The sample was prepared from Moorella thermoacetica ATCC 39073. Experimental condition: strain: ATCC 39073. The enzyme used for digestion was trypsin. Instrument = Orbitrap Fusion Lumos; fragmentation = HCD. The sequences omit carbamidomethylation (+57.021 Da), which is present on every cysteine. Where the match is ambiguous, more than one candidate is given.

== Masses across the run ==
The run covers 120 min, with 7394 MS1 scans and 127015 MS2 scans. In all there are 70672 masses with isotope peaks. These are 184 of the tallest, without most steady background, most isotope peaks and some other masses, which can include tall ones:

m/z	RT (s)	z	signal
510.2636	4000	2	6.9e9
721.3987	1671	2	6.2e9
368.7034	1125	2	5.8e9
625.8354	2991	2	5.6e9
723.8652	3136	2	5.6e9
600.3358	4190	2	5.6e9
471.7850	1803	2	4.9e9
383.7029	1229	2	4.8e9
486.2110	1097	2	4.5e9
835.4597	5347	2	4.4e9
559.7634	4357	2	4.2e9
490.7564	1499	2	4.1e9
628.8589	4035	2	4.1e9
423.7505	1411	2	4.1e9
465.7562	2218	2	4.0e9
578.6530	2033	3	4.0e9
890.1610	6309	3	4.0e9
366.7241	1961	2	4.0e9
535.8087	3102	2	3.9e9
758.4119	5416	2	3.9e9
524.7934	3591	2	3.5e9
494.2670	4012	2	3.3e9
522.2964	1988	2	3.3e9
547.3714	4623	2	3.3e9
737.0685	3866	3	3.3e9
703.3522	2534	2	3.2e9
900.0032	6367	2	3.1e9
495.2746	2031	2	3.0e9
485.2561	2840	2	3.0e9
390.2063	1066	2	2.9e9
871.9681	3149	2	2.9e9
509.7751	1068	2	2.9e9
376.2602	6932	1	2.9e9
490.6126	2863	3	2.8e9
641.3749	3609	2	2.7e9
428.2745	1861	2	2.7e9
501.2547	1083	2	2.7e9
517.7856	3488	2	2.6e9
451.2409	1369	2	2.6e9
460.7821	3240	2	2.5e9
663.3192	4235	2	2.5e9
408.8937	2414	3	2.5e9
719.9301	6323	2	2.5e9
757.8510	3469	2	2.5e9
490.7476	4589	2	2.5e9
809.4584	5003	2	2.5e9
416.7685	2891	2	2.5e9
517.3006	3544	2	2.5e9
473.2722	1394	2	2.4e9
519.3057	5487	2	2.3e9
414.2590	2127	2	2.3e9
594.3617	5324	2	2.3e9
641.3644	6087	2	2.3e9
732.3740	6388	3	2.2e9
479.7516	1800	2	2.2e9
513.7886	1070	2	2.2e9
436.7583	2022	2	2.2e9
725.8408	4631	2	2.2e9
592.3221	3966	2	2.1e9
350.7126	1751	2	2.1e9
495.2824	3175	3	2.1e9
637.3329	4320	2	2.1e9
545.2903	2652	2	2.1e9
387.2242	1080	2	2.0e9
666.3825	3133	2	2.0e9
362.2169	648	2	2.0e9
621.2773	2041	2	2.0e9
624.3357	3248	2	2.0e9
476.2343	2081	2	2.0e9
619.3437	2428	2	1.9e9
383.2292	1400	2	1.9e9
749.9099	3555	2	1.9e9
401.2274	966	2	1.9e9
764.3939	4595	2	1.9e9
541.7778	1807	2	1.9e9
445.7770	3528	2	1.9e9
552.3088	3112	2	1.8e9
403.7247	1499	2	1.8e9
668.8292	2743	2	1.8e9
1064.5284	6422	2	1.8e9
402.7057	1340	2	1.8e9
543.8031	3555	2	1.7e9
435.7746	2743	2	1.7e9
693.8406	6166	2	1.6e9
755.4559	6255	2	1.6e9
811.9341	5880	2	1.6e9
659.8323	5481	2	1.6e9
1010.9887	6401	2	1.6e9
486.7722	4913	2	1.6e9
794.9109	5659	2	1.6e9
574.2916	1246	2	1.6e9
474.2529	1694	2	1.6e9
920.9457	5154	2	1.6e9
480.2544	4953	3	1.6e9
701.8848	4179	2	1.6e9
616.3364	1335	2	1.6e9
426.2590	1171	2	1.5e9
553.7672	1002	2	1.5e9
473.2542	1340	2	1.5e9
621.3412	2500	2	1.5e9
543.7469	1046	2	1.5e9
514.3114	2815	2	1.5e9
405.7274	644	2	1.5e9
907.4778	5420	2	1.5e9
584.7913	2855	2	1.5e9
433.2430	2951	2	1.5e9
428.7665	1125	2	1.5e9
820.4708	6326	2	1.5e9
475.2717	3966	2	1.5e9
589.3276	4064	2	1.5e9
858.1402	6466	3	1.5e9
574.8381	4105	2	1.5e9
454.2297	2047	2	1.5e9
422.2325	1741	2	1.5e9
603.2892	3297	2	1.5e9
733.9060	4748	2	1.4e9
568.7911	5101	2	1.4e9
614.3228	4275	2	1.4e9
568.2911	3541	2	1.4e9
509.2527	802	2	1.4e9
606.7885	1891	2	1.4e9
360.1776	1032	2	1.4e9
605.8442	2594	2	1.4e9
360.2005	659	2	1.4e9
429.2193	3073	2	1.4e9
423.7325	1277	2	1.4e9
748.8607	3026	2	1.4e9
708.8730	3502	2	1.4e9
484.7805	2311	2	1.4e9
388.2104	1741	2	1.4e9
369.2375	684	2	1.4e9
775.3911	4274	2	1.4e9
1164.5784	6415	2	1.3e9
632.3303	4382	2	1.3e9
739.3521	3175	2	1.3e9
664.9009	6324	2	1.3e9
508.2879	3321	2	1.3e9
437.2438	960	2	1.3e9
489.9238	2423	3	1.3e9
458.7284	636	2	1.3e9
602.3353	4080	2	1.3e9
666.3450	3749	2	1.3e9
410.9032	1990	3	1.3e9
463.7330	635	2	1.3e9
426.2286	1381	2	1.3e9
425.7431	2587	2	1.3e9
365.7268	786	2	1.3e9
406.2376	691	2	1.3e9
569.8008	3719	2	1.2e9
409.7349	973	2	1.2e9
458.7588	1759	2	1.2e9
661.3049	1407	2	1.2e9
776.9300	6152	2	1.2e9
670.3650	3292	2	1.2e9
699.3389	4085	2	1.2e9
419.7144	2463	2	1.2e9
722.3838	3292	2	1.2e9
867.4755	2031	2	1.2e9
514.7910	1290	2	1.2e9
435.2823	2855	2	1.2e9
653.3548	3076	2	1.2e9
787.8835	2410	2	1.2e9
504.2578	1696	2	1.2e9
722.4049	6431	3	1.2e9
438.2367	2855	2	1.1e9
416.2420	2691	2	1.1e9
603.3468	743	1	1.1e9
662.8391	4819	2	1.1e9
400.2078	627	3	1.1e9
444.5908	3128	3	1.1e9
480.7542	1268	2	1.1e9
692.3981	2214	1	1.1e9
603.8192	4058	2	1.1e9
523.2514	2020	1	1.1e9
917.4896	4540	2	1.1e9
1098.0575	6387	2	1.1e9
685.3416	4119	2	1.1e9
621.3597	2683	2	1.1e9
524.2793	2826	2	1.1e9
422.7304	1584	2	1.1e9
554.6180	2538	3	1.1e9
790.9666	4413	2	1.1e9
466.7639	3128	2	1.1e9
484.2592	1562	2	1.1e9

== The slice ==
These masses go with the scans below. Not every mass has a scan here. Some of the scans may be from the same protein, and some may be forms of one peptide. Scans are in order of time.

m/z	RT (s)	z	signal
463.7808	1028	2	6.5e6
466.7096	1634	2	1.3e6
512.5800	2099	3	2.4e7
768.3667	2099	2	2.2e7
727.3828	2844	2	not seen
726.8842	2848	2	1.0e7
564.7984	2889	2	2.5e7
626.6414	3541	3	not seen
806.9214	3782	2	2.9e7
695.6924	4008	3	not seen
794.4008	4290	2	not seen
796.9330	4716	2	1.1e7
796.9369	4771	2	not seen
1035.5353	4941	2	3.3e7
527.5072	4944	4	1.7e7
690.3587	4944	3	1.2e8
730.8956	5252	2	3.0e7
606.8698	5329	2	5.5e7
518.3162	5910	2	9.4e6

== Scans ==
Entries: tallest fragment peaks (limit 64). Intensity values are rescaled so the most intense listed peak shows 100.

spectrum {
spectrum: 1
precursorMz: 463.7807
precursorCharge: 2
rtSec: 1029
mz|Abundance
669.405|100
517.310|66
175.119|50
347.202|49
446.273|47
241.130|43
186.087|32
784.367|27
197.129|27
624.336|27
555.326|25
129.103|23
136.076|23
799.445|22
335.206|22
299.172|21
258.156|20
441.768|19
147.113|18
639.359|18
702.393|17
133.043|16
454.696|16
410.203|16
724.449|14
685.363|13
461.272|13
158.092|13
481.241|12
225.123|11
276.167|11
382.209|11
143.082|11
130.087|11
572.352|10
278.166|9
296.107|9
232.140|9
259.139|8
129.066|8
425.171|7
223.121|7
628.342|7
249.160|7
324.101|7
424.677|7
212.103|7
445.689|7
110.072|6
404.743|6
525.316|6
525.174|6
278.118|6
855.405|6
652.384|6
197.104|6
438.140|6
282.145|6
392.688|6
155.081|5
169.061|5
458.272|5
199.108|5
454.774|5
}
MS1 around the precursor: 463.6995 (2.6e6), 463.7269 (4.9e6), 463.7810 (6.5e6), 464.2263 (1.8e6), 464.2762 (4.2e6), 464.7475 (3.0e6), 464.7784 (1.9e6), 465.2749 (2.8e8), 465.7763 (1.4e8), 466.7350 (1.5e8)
Peaks accounted for: 158.092 y1-NH3, 175.119 y1, 241.130 b2-NH3, 258.156 b2, 278.166 y5-NH3^2, 335.206 y6^2, 382.209 internal PGLN, 404.743 y7-NH3^2, 454.774 precursor-H2O^2, 525.316 b5, 555.326 y5-NH3, 572.352 y5, 639.359 b6, 652.384 y6-NH3, 669.405 y6
Peptide candidates:
1. TRPGLNLR: firm, 99%
From: Nucleoside ABC transporter membrane protein (Moth_1950, Q2RH41)

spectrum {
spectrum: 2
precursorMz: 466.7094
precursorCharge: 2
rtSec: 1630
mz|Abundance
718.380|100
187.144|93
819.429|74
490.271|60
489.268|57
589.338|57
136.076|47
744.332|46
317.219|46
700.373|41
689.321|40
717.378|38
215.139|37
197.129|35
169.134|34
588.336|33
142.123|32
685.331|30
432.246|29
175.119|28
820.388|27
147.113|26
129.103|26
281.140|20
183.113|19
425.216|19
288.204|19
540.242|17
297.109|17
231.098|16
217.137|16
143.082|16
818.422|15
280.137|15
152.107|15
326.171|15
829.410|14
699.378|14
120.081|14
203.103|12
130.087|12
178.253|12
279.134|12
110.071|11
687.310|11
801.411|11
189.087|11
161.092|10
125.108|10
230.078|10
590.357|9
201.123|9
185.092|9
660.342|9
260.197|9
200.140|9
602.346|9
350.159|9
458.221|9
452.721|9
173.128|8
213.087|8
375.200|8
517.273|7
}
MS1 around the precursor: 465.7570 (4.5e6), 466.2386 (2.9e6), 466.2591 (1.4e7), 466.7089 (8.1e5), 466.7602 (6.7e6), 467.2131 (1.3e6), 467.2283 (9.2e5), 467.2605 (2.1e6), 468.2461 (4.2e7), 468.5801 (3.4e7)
Peaks accounted for: 120.081 immonium F, 136.076 immonium Y, 161.092 a2, 175.119 y1, 189.087 b2, 425.216 y3, 540.242 y4, 687.310 y5, 744.332 y6
Peptide candidates:
1. STGFDYSR: fair, 80%
2. anything else: speculative, 20%
From: Cysteine synthase / cystathionine gamma-synthase (Moth_1989, Q2RH04), if the peptide is right

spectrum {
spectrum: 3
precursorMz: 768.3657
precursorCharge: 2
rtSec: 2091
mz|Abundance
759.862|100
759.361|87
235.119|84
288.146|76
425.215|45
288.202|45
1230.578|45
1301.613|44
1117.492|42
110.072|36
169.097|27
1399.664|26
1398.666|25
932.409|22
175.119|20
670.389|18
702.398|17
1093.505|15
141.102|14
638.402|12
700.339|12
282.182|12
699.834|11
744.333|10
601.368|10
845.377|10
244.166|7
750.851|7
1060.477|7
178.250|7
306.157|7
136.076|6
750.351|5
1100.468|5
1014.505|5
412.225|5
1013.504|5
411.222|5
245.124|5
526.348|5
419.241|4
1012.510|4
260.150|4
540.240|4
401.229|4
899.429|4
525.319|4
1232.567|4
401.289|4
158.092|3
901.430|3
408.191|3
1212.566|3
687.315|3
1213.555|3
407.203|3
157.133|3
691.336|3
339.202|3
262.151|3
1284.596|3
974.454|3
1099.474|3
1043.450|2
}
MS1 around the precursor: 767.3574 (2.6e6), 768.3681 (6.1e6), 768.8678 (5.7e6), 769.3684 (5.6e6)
Peaks accounted for: 110.072 immonium H, 136.076 immonium Y, 141.102 internal PA-CO, 158.092 y1-NH3, 169.097 internal PA, 175.119 y1, 235.119 b2, 245.124 y2-NH3, 262.151 y2, 282.182 internal PAL, 288.146 b3-H2O, 306.157 b3, 339.202 internal PALG, 401.229 b4-H2O, 407.203 y3-H2O, 408.191 y3-NH3, 419.241 b4, 425.215 y3, 540.240 y4, 687.315 y5, 699.834 y13^2, 700.339 y13^2 isotope, 744.333 y6, 759.361 precursor-H2O^2, 759.862 precursor-H2O^2 isotope, 845.377 y7, 932.409 y8, 1043.450 y9-NH3, 1060.477 y9, 1093.505 b11-H2O, 1099.474 y10-H2O, 1100.468 y10-NH3, 1117.492 y10, 1212.566 y11-H2O, 1213.555 y11-NH3, 1230.578 y11, 1284.596 y12-NH3, 1301.613 y12, 1398.666 y13, 1399.664 y13 isotope
Peptide candidates:
1. HPALGQSTGFDYSR: firm, 99%
From: Cysteine synthase / cystathionine gamma-synthase (Moth_1989, Q2RH04)

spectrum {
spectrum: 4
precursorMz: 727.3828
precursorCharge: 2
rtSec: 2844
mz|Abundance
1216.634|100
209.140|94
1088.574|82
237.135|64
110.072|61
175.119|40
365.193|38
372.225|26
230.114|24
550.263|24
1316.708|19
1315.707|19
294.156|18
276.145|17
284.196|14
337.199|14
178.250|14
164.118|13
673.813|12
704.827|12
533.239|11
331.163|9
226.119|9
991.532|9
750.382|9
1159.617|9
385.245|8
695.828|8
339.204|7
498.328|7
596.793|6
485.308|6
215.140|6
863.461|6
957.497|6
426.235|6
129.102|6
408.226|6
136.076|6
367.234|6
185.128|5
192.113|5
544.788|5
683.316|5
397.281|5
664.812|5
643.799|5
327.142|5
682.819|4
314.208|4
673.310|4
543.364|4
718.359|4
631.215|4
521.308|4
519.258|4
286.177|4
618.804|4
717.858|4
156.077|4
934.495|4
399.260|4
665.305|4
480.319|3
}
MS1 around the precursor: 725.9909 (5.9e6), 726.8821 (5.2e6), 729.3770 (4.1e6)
Peaks accounted for: 110.072 immonium H, 136.076 immonium Y, 175.119 y1, 185.128 internal AL, 209.140 a2, 226.119 internal GAP, 237.135 b2, 276.145 b3-H2O, 294.156 b3, 314.208 internal LSI, 337.199 a4, 339.204 internal PGAL, 365.193 b4, 385.245 internal ALSI, 426.235 internal PGALS, 533.239 y4-NH3, 544.788 y10^2, 550.263 y4, 750.382 y6, 863.461 y7, 934.495 y8, 991.532 y9, 1088.574 y10, 1159.617 y11, 1216.634 y12, 1315.707 y13, 1316.708 y13 isotope
Peptide candidates:
1. HVGAPGALSIPYDR selected as M+1: firm, 99%
From: Nucleoside ABC transporter membrane protein (Moth_1950, Q2RH41)

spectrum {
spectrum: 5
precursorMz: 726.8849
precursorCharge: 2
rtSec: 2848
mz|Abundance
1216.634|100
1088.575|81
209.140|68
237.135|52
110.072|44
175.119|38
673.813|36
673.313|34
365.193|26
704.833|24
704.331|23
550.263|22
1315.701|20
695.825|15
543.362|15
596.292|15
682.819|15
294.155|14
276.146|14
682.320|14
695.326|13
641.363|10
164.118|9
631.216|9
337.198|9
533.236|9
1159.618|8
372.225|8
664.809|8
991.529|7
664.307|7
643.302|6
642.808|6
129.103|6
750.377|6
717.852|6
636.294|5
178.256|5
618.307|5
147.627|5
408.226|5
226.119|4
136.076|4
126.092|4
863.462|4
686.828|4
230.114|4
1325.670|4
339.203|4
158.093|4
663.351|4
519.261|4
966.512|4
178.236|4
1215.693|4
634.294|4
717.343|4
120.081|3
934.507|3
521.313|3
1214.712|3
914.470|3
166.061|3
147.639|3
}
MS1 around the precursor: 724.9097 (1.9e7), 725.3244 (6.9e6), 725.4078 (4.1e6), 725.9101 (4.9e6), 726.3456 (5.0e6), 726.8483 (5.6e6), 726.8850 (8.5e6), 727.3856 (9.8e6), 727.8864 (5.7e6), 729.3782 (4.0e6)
Peaks accounted for: 110.072 immonium H, 136.076 immonium Y, 158.093 y1-NH3, 175.119 y1, 209.140 a2, 226.119 internal GAP, 237.135 b2, 276.146 b3-H2O, 294.155 b3, 337.198 a4, 339.203 internal PGAL, 365.193 b4, 519.261 b6, 533.236 y4-NH3, 550.263 y4, 663.351 y5, 750.377 y6, 863.462 y7, 934.507 y8, 991.529 y9, 1088.575 y10, 1159.618 y11, 1216.634 y12, 1315.701 y13
Peptide candidates:
1. HVGAPGALSIPYDR: firm, 99%
From: Nucleoside ABC transporter membrane protein (Moth_1950, Q2RH41)

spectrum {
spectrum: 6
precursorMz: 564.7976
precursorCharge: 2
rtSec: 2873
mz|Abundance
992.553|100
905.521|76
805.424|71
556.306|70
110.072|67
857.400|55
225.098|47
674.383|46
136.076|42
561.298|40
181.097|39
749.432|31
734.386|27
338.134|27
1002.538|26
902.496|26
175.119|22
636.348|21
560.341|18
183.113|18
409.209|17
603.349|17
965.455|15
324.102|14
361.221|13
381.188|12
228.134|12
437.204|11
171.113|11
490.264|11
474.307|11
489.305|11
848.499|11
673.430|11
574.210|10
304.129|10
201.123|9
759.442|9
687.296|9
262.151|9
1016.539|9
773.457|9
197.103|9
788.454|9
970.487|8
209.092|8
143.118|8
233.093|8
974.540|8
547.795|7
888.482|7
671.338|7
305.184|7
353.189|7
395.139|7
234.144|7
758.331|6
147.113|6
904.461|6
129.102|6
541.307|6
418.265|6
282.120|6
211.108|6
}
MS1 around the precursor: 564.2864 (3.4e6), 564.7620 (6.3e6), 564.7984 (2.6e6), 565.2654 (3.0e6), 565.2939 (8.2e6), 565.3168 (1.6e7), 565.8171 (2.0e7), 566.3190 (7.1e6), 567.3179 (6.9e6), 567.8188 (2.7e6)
Peaks accounted for: 175.119 y1, 209.092 b2-H2O, 262.151 y2, 338.134 b3-H2O, 361.221 y3, 437.204 b4-H2O, 490.264 y4, 561.298 y5, 674.383 y6, 773.457 y7, 902.496 y8
Peptide candidates:
1. EPEVLAEVSR: firm, 99%
From: Pyridoxal 5'-phosphate synthase subunit PdxS (pdxS, Q2RMJ0)
Likely also present: LNNDLAALASK, charge 2, m/z 565.32; its peaks: 147.113 y1, 228.134 b2, 234.144 y2, 305.184 y3, 418.265 y4, 489.305 y5, 560.341 y6, 673.430 y7, 788.454 y8, 1016.539 y10

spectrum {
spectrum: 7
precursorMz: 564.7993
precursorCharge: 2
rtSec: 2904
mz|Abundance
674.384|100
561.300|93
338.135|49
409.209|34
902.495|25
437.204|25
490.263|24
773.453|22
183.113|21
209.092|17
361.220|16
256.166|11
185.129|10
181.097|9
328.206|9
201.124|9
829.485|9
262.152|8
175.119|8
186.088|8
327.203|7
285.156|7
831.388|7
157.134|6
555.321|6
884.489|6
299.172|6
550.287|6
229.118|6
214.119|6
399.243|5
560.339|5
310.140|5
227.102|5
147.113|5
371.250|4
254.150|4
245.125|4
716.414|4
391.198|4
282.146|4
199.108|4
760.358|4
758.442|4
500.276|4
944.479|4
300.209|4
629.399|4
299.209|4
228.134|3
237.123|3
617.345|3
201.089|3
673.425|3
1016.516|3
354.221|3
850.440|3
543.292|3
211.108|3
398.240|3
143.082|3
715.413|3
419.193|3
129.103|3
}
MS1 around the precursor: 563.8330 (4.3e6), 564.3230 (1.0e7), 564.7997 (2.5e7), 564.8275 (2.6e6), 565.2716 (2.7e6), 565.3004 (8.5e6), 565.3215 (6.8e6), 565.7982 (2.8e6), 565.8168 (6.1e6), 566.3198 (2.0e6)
The same precursor as scan 6. The peaks in common include scan 6's y1, y2, y3, y4, y5, y6, y7 and y8.
Peaks accounted for: 157.134 internal LA-CO, 175.119 y1, 185.129 internal LA, 199.108 a2, 201.089 internal AE, 201.124 internal EV-CO, 209.092 b2-H2O, 211.108 internal EV-H2O, 227.102 b2, 229.118 internal EV, 245.125 y2-NH3, 262.152 y2, 338.135 b3-H2O, 361.220 y3, 437.204 b4-H2O, 490.263 y4, 500.276 y9^2, 543.292 y5-H2O, 550.287 b5-H2O, 561.300 y5, 674.384 y6, 773.453 y7, 884.489 y8-H2O, 902.495 y8
Peptide candidates:
1. EPEVLAEVSR: firm, 99%
From: Pyridoxal 5'-phosphate synthase subunit PdxS (pdxS, Q2RMJ0)

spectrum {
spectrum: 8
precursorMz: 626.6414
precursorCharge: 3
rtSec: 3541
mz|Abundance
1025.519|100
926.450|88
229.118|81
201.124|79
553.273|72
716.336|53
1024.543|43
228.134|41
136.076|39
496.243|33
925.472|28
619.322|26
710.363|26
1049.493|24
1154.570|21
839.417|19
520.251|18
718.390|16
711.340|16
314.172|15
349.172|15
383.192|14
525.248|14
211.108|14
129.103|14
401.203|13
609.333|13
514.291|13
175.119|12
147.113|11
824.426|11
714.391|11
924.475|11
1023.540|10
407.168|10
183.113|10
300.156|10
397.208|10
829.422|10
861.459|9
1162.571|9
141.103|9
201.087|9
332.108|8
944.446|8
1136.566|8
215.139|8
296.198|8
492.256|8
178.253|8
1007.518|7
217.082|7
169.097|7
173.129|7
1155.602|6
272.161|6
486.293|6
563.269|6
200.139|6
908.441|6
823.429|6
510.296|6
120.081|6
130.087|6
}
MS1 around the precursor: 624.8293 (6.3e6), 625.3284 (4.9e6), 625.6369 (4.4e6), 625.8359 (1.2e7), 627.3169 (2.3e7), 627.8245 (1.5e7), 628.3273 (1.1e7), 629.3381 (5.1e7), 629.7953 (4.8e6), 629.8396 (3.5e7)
Peaks accounted for: 136.076 immonium Y, 175.119 y1, 332.108 internal SED, 407.168 b4, 492.256 a5, 520.251 b5, 525.248 b10^2, 553.273 y5, 619.322 b6, 711.340 b14-H2O^2, 716.336 y6, 718.390 b7, 829.422 y7, 944.446 y8, 1049.493 b10, 1162.571 b11
Peptide candidates:
1. PGDHLVVSEDLYGGTYR: firm, 99%
From: Cysteine synthase / cystathionine gamma-synthase (Moth_1989, Q2RH04)

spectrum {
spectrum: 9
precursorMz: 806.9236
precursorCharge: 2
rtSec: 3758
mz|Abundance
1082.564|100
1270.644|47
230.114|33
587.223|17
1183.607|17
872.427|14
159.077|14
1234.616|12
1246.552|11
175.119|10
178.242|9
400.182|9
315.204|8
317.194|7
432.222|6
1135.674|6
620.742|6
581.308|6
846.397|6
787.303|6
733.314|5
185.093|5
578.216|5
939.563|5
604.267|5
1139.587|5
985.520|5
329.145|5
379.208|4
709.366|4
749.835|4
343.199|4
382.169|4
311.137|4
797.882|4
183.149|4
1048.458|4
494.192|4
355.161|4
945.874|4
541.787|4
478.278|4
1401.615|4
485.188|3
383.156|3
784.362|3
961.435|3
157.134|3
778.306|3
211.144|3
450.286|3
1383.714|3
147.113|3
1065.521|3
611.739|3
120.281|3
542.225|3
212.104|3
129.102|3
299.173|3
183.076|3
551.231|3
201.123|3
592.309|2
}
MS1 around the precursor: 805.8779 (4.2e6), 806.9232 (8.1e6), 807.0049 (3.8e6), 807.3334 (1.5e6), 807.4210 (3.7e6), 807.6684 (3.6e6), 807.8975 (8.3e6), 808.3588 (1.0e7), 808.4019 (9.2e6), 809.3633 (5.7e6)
Peaks accounted for: 159.077 b2, 175.119 y1, 183.149 internal PI-CO, 201.123 internal IS, 211.144 internal PI, 212.104 b3-H2O, 230.114 b3, 315.204 a4, 343.199 b4, 541.787 y9^2, 581.308 y5, 592.309 y10^2, 709.366 y6, 872.427 y7, 985.520 y8, 1082.564 y9, 1183.607 y10, 1270.644 y11, 1383.714 y12
Peptide candidates:
1. TGAISTPIYQSATFR: firm, 99%
From: Cysteine synthase / cystathionine gamma-synthase (Moth_1989, Q2RH04)

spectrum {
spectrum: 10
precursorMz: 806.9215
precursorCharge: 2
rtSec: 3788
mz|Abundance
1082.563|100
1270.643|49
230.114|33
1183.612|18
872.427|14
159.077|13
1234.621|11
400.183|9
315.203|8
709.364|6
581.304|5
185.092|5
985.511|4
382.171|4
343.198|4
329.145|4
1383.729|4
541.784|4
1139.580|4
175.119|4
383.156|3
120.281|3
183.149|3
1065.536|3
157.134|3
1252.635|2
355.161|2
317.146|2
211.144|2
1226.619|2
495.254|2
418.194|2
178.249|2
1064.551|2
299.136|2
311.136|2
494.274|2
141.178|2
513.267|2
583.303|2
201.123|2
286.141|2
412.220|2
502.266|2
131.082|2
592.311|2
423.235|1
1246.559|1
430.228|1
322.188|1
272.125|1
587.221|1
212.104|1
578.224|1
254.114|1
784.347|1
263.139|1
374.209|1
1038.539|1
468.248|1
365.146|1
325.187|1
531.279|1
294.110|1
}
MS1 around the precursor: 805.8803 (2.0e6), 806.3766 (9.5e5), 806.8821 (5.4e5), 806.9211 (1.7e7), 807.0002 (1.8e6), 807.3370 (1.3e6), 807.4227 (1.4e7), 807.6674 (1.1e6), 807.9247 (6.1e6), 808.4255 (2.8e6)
Same precursor as scan 9 and at about the same time. The peaks in common include that scan's y7, y8, y9, y9^2, y10, y10^2, y11 and y12.
Peaks accounted for: 131.082 a2, 159.077 b2, 175.119 y1, 183.149 internal PI-CO, 201.123 internal IS, 211.144 internal PI, 212.104 b3-H2O, 230.114 b3, 286.141 internal STP, 315.203 a4, 322.188 y2, 325.187 b4-H2O, 343.198 b4, 374.209 internal PIY, 412.220 b5-H2O, 423.235 y3, 430.228 b5, 494.274 y4, 502.266 internal PIYQ, 513.267 b6-H2O, 531.279 b6, 541.784 y9^2, 581.304 y5, 583.303 y10-H2O^2, 592.311 y10^2, 709.364 y6, 872.427 y7, 985.511 y8, 1064.551 y9-H2O, 1065.536 y9-NH3, 1082.563 y9, 1183.612 y10, 1252.635 y11-H2O, 1270.643 y11, 1383.729 y12
Peptide candidates:
1. TGAISTPIYQSATFR: firm, 99%
From: Cysteine synthase / cystathionine gamma-synthase (Moth_1989, Q2RH04)

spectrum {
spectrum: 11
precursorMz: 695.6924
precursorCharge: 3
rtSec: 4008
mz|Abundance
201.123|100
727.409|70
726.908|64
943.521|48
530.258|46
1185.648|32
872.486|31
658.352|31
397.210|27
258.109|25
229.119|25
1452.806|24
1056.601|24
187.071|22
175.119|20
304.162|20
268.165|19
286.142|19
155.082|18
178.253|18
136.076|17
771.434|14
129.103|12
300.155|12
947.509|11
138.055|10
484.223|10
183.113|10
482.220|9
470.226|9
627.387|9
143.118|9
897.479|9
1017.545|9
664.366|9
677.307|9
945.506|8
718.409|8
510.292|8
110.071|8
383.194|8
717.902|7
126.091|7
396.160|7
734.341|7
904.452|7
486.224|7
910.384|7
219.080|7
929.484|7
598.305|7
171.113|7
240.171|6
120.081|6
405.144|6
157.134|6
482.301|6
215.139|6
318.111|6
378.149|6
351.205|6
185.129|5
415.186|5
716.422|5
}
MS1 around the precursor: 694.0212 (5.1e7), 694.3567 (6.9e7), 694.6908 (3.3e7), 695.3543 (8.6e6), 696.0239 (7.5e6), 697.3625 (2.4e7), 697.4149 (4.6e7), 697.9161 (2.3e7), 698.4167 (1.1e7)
Peaks accounted for: 143.118 internal LG-CO, 155.082 internal PG, 157.134 internal IA-CO, 171.113 internal LG, 175.119 y1, 185.129 internal IA, 187.071 internal GE, 201.123 a2, 215.139 internal TI, 219.080 internal AM[+15.9949], 229.119 b2, 258.109 internal GEA, 268.165 internal PGI, 286.142 b3, 300.155 internal LGE, 304.162 y2, 397.210 internal PGIE, 405.144 internal GEAM[+15.9949], 415.186 b4, 486.224 b5, 510.292 internal PGIEI, 530.258 y4, 658.352 y5, 717.902 y13-H2O^2, 718.409 y13-H2O^2 isotope, 726.908 y13^2, 727.409 y13^2 isotope, 771.434 y6, 872.486 y7, 943.521 y8, 1056.601 y9, 1185.648 y10, 1452.806 y13
Peptide candidates:
1. DLGEAM[+15.9949]PGIEIATIKPEER: tentative, 50%
2. DLGEAM[+15.9949]PGLEIATIKPEER: tentative, 50%
From: Pyridoxal 5'-phosphate synthase subunit PdxS (pdxS, Q2RMJ0)

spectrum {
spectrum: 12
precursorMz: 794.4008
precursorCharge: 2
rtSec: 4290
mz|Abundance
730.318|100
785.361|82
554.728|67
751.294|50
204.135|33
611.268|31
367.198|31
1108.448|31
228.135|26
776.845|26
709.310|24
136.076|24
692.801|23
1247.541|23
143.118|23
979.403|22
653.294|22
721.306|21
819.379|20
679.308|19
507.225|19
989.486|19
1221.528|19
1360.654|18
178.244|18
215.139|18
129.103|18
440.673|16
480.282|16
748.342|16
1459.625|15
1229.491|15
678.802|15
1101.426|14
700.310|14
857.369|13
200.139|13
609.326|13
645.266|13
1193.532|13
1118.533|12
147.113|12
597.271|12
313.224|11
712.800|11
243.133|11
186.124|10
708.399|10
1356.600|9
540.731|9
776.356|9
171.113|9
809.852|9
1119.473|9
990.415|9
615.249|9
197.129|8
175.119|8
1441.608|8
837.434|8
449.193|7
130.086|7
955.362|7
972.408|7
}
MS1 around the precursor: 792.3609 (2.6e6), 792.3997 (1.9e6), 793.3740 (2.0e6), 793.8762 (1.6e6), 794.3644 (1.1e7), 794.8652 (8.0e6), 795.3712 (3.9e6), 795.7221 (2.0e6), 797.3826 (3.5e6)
Peaks accounted for: 175.119 y1, 200.139 a2, 228.135 b2, 313.224 a3, 449.193 y4, 748.342 y7, 819.379 y8, 989.486 y10, 1118.533 y11, 1360.654 y13
Peptide candidates:
1. QVLEEGLAGLEGGCR: good, 90%
From: Cysteine synthase / cystathionine gamma-synthase (Moth_1989, Q2RH04)

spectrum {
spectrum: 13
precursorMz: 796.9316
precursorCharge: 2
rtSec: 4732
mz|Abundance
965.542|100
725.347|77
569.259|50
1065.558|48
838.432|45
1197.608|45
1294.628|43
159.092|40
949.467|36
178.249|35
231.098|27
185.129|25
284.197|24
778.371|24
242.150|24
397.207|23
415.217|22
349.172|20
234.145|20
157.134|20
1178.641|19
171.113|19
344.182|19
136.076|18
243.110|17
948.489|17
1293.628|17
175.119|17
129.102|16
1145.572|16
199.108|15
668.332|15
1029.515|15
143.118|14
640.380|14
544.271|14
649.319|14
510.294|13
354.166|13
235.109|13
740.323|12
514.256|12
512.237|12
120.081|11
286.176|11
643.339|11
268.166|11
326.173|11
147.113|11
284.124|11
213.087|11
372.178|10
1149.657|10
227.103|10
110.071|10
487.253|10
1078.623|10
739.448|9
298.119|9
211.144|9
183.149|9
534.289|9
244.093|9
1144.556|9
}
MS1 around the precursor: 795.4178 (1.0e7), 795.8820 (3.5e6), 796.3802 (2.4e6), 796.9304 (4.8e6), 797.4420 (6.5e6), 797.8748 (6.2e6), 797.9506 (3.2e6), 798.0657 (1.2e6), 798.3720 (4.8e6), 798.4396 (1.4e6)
Peaks accounted for: 129.102 y1-H2O, 136.076 immonium Y, 143.118 internal LG-CO, 147.113 y1, 157.134 a2, 171.113 internal LG, 185.129 b2, 213.087 internal TE-H2O, 231.098 internal TE, 234.145 y2, 242.150 internal QL, 268.166 b3-H2O, 286.176 b3, 326.173 internal TEL-H2O, 344.182 internal TEL, 349.172 y3, 397.207 b4-H2O, 415.217 b4, 510.294 b5-H2O, 512.237 y4, 569.259 y5, 668.332 y6, 725.347 y7, 838.432 y8, 949.467 y9-NH3, 1065.558 y10, 1178.641 y11
Peptide candidates:
1. LATELVQLGVGYDSK: firm, 99%
From: Cysteine synthase / cystathionine gamma-synthase (Moth_1989, Q2RH04)
Likely also present: EELAAIPEVPASPLR, charge 2, m/z 796.44; its peaks: 175.119 y1, 372.178 b3, 640.380 y6, 739.448 y7, 965.542 y9, 1078.623 y10, 1149.657 y11

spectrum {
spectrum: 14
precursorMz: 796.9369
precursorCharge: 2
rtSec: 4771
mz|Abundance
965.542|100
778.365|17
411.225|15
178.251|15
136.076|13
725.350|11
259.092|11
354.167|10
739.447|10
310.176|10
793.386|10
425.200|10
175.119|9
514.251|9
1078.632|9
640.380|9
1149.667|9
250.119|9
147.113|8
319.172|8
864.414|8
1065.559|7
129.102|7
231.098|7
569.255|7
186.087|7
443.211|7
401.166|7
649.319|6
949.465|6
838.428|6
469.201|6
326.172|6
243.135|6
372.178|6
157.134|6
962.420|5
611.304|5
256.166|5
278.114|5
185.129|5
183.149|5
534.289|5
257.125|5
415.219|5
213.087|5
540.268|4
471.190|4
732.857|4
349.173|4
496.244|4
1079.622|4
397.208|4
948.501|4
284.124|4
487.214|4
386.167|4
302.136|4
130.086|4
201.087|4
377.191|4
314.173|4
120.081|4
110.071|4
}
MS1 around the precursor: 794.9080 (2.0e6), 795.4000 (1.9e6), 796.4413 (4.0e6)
The same precursor as scan 13. Shared peaks include scan 13's b2, b4, y1, y3, y5, y7, y8 and y10.
Peaks accounted for: 129.102 y1-H2O, 130.086 y1-NH3, 136.076 immonium Y, 147.113 y1, 157.134 a2, 185.129 b2, 349.173 y3, 354.167 y7-H2O^2, 397.208 b4-H2O, 415.219 b4, 569.255 y5, 725.350 y7, 838.428 y8, 949.465 y9-NH3, 1065.559 y10
Peptide candidates:
1. LATELVQLGVGYDSK: good, 90%
From: Cysteine synthase / cystathionine gamma-synthase (Moth_1989, Q2RH04)
Likely also present: EELAAIPEVPASPLR, charge 2, m/z 796.44; its peaks: 175.119 y1, 259.092 b2, 372.178 b3, 443.211 b4, 514.251 b5, 640.380 y6, 739.447 y7, 965.542 y9, 1078.632 y10, 1149.667 y11

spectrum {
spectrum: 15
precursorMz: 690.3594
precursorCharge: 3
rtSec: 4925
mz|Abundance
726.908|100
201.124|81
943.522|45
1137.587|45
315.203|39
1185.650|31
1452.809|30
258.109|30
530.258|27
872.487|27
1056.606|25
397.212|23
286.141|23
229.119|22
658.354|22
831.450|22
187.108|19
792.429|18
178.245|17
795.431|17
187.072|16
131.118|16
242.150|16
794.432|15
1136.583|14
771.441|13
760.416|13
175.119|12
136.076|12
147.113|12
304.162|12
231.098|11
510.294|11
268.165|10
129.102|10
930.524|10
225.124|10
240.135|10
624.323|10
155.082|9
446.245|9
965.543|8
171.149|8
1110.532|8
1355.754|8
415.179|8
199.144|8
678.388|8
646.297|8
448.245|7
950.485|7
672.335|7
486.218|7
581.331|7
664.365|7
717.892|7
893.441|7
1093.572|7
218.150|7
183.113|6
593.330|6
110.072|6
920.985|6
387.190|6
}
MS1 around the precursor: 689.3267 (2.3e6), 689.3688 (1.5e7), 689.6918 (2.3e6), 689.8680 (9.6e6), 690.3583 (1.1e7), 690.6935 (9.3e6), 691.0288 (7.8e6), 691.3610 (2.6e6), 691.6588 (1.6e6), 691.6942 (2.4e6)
Peaks accounted for: 155.082 internal PG, 175.119 y1, 187.072 internal GE, 201.124 a2, 229.119 b2, 258.109 internal GEA, 268.165 internal PGI, 286.141 b3, 304.162 y2, 387.190 a4, 397.212 internal PGIE, 415.179 b4, 486.218 b5, 510.294 internal PGIEI, 530.258 y4, 581.331 internal PGIEIA, 593.330 y10^2, 658.354 y5, 678.388 y12^2, 726.908 y13^2, 771.441 y6, 792.429 y14^2, 872.487 y7, 920.985 y17^2, 943.522 y8, 1056.606 y9, 1185.650 y10, 1355.754 y12, 1452.809 y13
Peptide candidates:
1. DLGEAMPGIEIATIKPEER: tentative, 50%
2. DLGEAMPGLEIATIKPEER: tentative, 50%
From: Pyridoxal 5'-phosphate synthase subunit PdxS (pdxS, Q2RMJ0)

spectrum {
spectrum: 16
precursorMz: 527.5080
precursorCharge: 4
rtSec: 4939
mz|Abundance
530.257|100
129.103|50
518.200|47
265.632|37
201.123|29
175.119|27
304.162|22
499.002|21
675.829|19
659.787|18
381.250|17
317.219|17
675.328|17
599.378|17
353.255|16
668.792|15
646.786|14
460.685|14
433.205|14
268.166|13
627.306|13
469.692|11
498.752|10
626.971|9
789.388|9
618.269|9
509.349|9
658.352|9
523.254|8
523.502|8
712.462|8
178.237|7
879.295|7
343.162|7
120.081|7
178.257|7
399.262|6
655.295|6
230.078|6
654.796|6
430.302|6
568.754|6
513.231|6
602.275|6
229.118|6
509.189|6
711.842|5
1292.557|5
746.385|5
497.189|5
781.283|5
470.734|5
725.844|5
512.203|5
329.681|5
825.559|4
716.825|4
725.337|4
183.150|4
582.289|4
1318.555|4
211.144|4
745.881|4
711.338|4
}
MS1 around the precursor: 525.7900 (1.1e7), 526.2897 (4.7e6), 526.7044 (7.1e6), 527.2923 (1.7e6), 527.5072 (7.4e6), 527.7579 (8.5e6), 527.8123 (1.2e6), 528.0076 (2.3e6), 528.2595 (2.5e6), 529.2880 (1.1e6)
Peaks accounted for: 175.119 y1, 201.123 a2, 229.118 b2, 265.632 y4^2, 268.166 internal PGI, 304.162 y2, 329.681 y5^2, 399.262 internal IATI, 433.205 y3, 498.752 y18^4, 499.002 y18^4 isotope, 513.231 y4-NH3, 523.254 precursor-NH3^4, 523.502 precursor-NH3^4 isotope, 530.257 y4, 626.971 y17^3, 627.306 y17^3 isotope, 658.352 y5, 745.881 y13^2, 746.385 y13^2 isotope, 789.388 b15^2
Peptide candidates:
1. DLGEAMPGIEIATIKPEER with a calcium ion in place of two protons (+37.947 Da) (unlocalised): speculative, 20%
2. DLGEAMPGLEIATIKPEER with a calcium ion in place of two protons (+37.947 Da) (unlocalised): speculative, 20%
3. anything else: tentative, 60%
From: Pyridoxal 5'-phosphate synthase subunit PdxS (pdxS, Q2RMJ0), if the peptide is right

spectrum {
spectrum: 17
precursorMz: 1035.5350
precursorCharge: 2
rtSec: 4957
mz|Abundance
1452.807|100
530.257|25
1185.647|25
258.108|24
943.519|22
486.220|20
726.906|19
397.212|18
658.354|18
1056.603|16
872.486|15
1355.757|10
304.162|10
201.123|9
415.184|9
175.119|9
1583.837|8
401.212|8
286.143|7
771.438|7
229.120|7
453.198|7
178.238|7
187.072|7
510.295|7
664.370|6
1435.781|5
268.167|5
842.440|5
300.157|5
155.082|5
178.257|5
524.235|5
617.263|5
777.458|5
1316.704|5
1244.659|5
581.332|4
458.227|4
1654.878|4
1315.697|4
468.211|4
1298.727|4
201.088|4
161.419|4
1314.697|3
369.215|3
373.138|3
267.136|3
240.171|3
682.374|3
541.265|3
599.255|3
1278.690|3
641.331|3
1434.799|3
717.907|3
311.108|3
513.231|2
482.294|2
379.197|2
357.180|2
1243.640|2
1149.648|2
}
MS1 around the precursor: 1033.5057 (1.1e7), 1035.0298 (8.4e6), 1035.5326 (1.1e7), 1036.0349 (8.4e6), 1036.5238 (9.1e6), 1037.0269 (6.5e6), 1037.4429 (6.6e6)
Peaks accounted for: 155.082 internal PG, 175.119 y1, 187.072 internal GE, 201.088 internal EA, 201.123 a2, 229.120 b2, 258.108 internal GEA, 268.167 internal PGI, 286.143 b3, 300.157 internal LGE, 304.162 y2, 415.184 b4, 458.227 a5, 468.211 b5-H2O, 486.220 b5, 510.295 internal PGIEI, 513.231 y4-NH3, 530.257 y4, 581.332 internal PGIEIA, 599.255 b6-H2O, 617.263 b6, 641.331 y5-NH3, 658.354 y5, 717.907 y13-H2O^2, 726.906 y13^2, 771.438 y6, 872.486 y7, 943.519 y8, 1056.603 y9, 1185.647 y10, 1298.727 y11, 1355.757 y12, 1434.799 y13-H2O, 1435.781 y13-NH3, 1452.807 y13, 1583.837 y14, 1654.878 y15
Peptide candidates:
1. DLGEAMPGIEIATIKPEER selected as M+1: tentative, 50%
2. DLGEAMPGLEIATIKPEER selected as M+1: tentative, 50%
From: Pyridoxal 5'-phosphate synthase subunit PdxS (pdxS, Q2RMJ0)

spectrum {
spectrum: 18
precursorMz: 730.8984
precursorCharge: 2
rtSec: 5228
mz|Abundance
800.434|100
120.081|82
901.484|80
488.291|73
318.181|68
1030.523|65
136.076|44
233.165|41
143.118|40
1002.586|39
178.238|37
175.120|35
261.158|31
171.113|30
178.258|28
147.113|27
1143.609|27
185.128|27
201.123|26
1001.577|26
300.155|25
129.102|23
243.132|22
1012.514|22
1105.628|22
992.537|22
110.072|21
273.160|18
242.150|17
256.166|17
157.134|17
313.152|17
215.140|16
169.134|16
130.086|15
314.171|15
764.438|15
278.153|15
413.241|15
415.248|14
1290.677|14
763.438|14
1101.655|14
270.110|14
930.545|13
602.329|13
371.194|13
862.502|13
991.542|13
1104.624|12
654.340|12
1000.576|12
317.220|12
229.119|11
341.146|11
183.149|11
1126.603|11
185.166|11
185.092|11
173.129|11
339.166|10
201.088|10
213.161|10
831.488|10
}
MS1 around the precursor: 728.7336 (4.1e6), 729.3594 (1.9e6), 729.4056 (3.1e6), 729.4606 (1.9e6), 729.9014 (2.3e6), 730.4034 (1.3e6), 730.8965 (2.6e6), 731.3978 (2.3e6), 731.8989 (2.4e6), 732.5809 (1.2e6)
Peaks accounted for: 120.081 immonium F, 129.102 y1-H2O, 130.086 y1-NH3, 143.118 a2, 147.113 y1, 171.113 b2, 215.140 internal LE-CO, 233.165 internal IF-CO, 243.132 internal LE, 261.158 internal IF, 278.153 y2, 300.155 internal TPT, 313.152 internal PTN, 318.181 b3, 488.291 y4, 602.329 y5, 800.434 y7, 901.484 y8, 1012.514 y9-H2O, 1030.523 y9, 1143.609 y10, 1290.677 y11
Peptide candidates:
1. GIFLETPTNPLMK: firm, 99%
From: Cysteine synthase / cystathionine gamma-synthase (Moth_1989, Q2RH04)

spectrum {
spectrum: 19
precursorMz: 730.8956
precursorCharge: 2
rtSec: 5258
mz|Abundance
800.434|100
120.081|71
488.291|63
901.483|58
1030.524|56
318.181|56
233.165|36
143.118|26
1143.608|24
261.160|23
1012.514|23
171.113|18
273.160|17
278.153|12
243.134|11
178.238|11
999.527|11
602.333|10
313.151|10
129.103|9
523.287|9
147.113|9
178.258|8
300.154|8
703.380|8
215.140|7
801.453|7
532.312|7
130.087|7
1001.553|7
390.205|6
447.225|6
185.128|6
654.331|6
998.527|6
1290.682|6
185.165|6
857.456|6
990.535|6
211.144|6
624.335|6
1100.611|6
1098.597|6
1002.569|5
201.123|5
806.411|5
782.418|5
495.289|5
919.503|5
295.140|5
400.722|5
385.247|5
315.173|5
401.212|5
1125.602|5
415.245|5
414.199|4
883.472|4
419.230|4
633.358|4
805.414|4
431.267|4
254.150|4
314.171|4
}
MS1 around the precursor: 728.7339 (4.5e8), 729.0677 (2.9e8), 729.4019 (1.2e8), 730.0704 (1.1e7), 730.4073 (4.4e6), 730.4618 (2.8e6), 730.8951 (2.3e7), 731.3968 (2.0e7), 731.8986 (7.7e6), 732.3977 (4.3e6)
Same precursor as scan 18. Shared peaks include scan 18's y2, y4, y5, y7, y8, y9, y10 and y11.
Peaks accounted for: 120.081 immonium F, 129.103 y1-H2O, 130.087 y1-NH3, 143.118 a2, 147.113 y1, 171.113 b2, 211.144 internal PL, 215.140 internal LE-CO, 233.165 internal IF-CO, 243.134 internal LE, 261.160 internal IF, 278.153 y2, 295.140 internal PTN-H2O, 300.154 internal TPT, 313.151 internal PTN, 318.181 b3, 390.205 internal FLE, 400.722 y7^2, 414.199 internal TPTN, 431.267 b4, 488.291 y4, 523.287 internal PTNPL, 602.333 y5, 654.331 internal PTNPLM, 703.380 y6, 782.418 y7-H2O, 800.434 y7, 883.472 y8-H2O, 901.483 y8, 1012.514 y9-H2O, 1030.524 y9, 1125.602 y10-H2O, 1143.608 y10, 1290.682 y11
Peptide candidates:
1. GIFLETPTNPLMK: firm, 99%
From: Cysteine synthase / cystathionine gamma-synthase (Moth_1989, Q2RH04)

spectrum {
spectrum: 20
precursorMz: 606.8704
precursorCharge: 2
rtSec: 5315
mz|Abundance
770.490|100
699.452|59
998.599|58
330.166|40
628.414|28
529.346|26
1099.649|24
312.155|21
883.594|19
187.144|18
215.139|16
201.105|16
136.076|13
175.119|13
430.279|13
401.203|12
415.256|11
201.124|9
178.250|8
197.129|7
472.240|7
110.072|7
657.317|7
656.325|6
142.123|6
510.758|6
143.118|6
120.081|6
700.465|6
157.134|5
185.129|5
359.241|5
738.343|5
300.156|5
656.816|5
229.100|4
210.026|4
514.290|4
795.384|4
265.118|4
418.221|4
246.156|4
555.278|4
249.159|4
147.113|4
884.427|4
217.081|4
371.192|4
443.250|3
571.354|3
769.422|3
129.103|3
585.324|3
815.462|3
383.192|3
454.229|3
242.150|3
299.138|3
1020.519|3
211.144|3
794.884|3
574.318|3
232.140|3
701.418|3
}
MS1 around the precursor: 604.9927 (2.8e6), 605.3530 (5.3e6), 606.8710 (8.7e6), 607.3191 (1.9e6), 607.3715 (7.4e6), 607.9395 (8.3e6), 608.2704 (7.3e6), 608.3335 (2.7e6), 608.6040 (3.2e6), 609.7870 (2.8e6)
Peaks accounted for: 157.134 internal IA-CO, 175.119 y1, 185.129 internal IA, 187.144 a2, 197.129 b2-H2O, 215.139 b2, 217.081 internal TD, 242.150 internal AAV, 246.156 y2, 300.156 internal DIA, 312.155 b3-H2O, 330.166 b3, 359.241 y3, 371.192 internal DIAA, 401.203 internal TDIA, 415.256 a4, 430.279 y4, 443.250 b4, 514.290 b5, 529.346 y5, 585.324 b6, 628.414 y6, 699.452 y7, 770.490 y8, 998.599 y10, 1099.649 y11
Peptide candidates:
1. ITDIAAVVALAR: firm, 99%
From: Cysteine synthase / cystathionine gamma-synthase (Moth_1989, Q2RH04)

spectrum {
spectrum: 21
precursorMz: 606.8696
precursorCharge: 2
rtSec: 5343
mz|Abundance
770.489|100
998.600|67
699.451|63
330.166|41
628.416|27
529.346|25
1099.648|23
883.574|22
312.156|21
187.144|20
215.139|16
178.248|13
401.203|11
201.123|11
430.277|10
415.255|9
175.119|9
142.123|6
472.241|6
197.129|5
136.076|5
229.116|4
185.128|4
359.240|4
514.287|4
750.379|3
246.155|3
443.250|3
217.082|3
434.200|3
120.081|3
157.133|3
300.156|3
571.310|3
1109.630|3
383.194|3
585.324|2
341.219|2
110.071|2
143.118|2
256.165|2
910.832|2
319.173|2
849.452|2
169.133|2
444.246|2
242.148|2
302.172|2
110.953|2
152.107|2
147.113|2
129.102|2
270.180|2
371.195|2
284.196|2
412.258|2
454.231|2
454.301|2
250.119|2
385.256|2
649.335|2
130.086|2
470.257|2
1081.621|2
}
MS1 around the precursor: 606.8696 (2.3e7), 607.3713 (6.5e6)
Same precursor as scan 20 and at about the same time. The peaks in common include scan 20's y3, y4, y5, y6, y7, y8, y10 and y11.
Peaks accounted for: 157.133 internal IA-CO, 175.119 y1, 185.128 internal IA, 187.144 a2, 197.129 b2-H2O, 201.123 internal DI-CO, 215.139 b2, 217.082 internal TD, 229.116 internal DI, 242.148 internal AAV, 246.155 y2, 256.165 internal IAA, 270.180 internal AVV, 284.196 internal VAL, 300.156 internal DIA, 302.172 a3, 312.156 b3-H2O, 330.166 b3, 341.219 internal AAVV, 359.240 y3, 371.195 internal DIAA, 401.203 internal TDIA, 415.255 a4, 430.277 y4, 443.250 b4, 514.287 b5, 529.346 y5, 585.324 b6, 628.416 y6, 699.451 y7, 770.489 y8, 883.574 y9, 998.600 y10, 1099.648 y11
Peptide candidates:
1. ITDIAAVVALAR: firm, 99%
From: Cysteine synthase / cystathionine gamma-synthase (Moth_1989, Q2RH04)

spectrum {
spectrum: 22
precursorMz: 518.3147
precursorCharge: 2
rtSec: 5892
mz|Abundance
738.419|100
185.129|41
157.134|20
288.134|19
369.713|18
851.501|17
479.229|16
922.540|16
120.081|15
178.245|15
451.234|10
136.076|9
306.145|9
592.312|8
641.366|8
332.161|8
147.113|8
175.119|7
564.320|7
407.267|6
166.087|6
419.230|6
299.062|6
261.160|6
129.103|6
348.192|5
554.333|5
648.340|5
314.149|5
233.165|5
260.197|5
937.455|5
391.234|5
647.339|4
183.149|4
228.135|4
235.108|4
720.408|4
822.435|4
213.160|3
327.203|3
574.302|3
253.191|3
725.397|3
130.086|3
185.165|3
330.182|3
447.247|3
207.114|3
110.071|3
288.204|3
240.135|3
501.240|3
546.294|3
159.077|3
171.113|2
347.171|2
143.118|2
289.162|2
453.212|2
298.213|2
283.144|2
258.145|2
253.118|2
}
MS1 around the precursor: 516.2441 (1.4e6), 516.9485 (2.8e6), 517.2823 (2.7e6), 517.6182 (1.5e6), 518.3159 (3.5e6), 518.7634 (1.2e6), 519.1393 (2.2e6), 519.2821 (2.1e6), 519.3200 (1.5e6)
Peaks accounted for: 120.081 immonium F, 129.103 y1-H2O, 130.086 y1-NH3, 147.113 y1, 157.134 a2, 185.129 b2, 207.114 internal SF-CO, 233.165 internal FL-CO, 235.108 internal SF, 260.197 y2, 261.160 internal FL, 298.213 b3, 314.149 internal PSF-H2O, 332.161 internal PSF, 369.713 y6^2, 407.267 y3, 479.229 internal PSFF, 554.333 y4, 592.312 internal PSFFL, 641.366 y5, 720.408 y6-H2O, 738.419 y6, 851.501 y7, 922.540 y8
Peptide candidates:
1. IAIPSFFLK: firm, 99%
From: Nucleoside ABC transporter membrane protein (Moth_1950, Q2RH41)

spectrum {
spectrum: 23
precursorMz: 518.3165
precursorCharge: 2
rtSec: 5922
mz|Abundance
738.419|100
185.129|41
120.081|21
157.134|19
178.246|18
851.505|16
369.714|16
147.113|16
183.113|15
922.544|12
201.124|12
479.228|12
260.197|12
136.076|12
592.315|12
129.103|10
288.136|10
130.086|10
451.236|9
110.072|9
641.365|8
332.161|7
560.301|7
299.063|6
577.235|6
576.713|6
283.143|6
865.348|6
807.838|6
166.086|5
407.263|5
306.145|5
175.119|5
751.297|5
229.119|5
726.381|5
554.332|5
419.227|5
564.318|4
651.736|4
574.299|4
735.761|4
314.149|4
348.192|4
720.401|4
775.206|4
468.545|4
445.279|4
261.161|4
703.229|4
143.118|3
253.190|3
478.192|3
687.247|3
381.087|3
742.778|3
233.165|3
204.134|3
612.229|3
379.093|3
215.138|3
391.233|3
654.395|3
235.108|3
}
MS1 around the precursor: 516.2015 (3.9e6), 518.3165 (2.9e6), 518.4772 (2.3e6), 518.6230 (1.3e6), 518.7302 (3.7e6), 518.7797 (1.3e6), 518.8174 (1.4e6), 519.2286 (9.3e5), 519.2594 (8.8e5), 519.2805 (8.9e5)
The same precursor as scan 22. The peaks in common include scan 22's y2, y3, y4, y5, y6, y6^2, y7 and y8.
Peaks accounted for: 120.081 immonium F, 129.103 y1-H2O, 130.086 y1-NH3, 147.113 y1, 157.134 a2, 185.129 b2, 233.165 internal FL-CO, 235.108 internal SF, 260.197 y2, 261.161 internal FL, 314.149 internal PSF-H2O, 332.161 internal PSF, 369.714 y6^2, 407.263 y3, 479.228 internal PSFF, 554.332 y4, 592.315 internal PSFFL, 641.365 y5, 738.419 y6, 851.505 y7, 922.544 y8
Peptide candidates:
1. IAIPSFFLK: firm, 99%
From: Nucleoside ABC transporter membrane protein (Moth_1950, Q2RH41)

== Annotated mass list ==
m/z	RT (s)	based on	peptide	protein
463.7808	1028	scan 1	TRPGLNLR	Nucleoside ABC transporter membrane protein (Q2RH41)
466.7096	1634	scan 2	STGFDYSR (uncertain)	Cysteine synthase / cystathionine gamma-synthase (Q2RH04), if the peptide is right
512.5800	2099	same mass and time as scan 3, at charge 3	HPALGQSTGFDYSR	Cysteine synthase / cystathionine gamma-synthase (Q2RH04)
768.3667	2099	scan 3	HPALGQSTGFDYSR	Cysteine synthase / cystathionine gamma-synthase (Q2RH04)
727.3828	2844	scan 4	HVGAPGALSIPYDR selected as M+1	Nucleoside ABC transporter membrane protein (Q2RH41)
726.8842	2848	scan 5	HVGAPGALSIPYDR	Nucleoside ABC transporter membrane protein (Q2RH41)
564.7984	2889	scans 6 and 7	EPEVLAEVSR	pdxS
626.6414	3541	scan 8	PGDHLVVSEDLYGGTYR	Cysteine synthase / cystathionine gamma-synthase (Q2RH04)
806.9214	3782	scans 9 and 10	TGAISTPIYQSATFR	Cysteine synthase / cystathionine gamma-synthase (Q2RH04)
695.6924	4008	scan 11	DLGEAM[+15.9949]PGIEIATIKPEER (I or L uncertain)	pdxS
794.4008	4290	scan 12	QVLEEGLAGLEGGCR	Cysteine synthase / cystathionine gamma-synthase (Q2RH04)
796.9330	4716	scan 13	LATELVQLGVGYDSK	Cysteine synthase / cystathionine gamma-synthase (Q2RH04)
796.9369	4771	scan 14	LATELVQLGVGYDSK	Cysteine synthase / cystathionine gamma-synthase (Q2RH04)
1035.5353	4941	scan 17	DLGEAMPGIEIATIKPEER selected as M+1 (I or L uncertain)	pdxS
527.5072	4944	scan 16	DLGEAMPGIEIATIKPEER with a calcium ion in place of two protons (+37.947 Da); the site is not settled (only a guess)	pdxS, if the peptide is right
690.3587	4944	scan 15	DLGEAMPGIEIATIKPEER (I or L uncertain)	pdxS
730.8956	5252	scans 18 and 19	GIFLETPTNPLMK	Cysteine synthase / cystathionine gamma-synthase (Q2RH04)
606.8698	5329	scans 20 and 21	ITDIAAVVALAR	Cysteine synthase / cystathionine gamma-synthase (Q2RH04)
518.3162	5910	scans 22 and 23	IAIPSFFLK	Nucleoside ABC transporter membrane protein (Q2RH41)

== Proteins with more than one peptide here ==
- Scans 1, 4, 5, 22 and 23: 3 peptides of Nucleoside ABC transporter membrane protein (Moth_1950, Q2RH41). These scans cover residues 163-170, 265-273 and 295-308 of its 311 residues.
- Scans 3, 8, 9, 10, 12, 13, 14, 18, 19, 20 and 21: 7 peptides of Cysteine synthase / cystathionine gamma-synthase (Moth_1989, Q2RH04). These scans cover residues 3-46, 53-67, 87-103 and 137-161 of its 378 residues. Scan 2 may belong here too.
- Scans 6, 7, 11, 15 and 17: 2 peptides of Pyridoxal 5'-phosphate synthase subunit PdxS (pdxS, Q2RMJ0). These scans cover residues 262-290 of its 296 residues. Scan 16 may belong here too.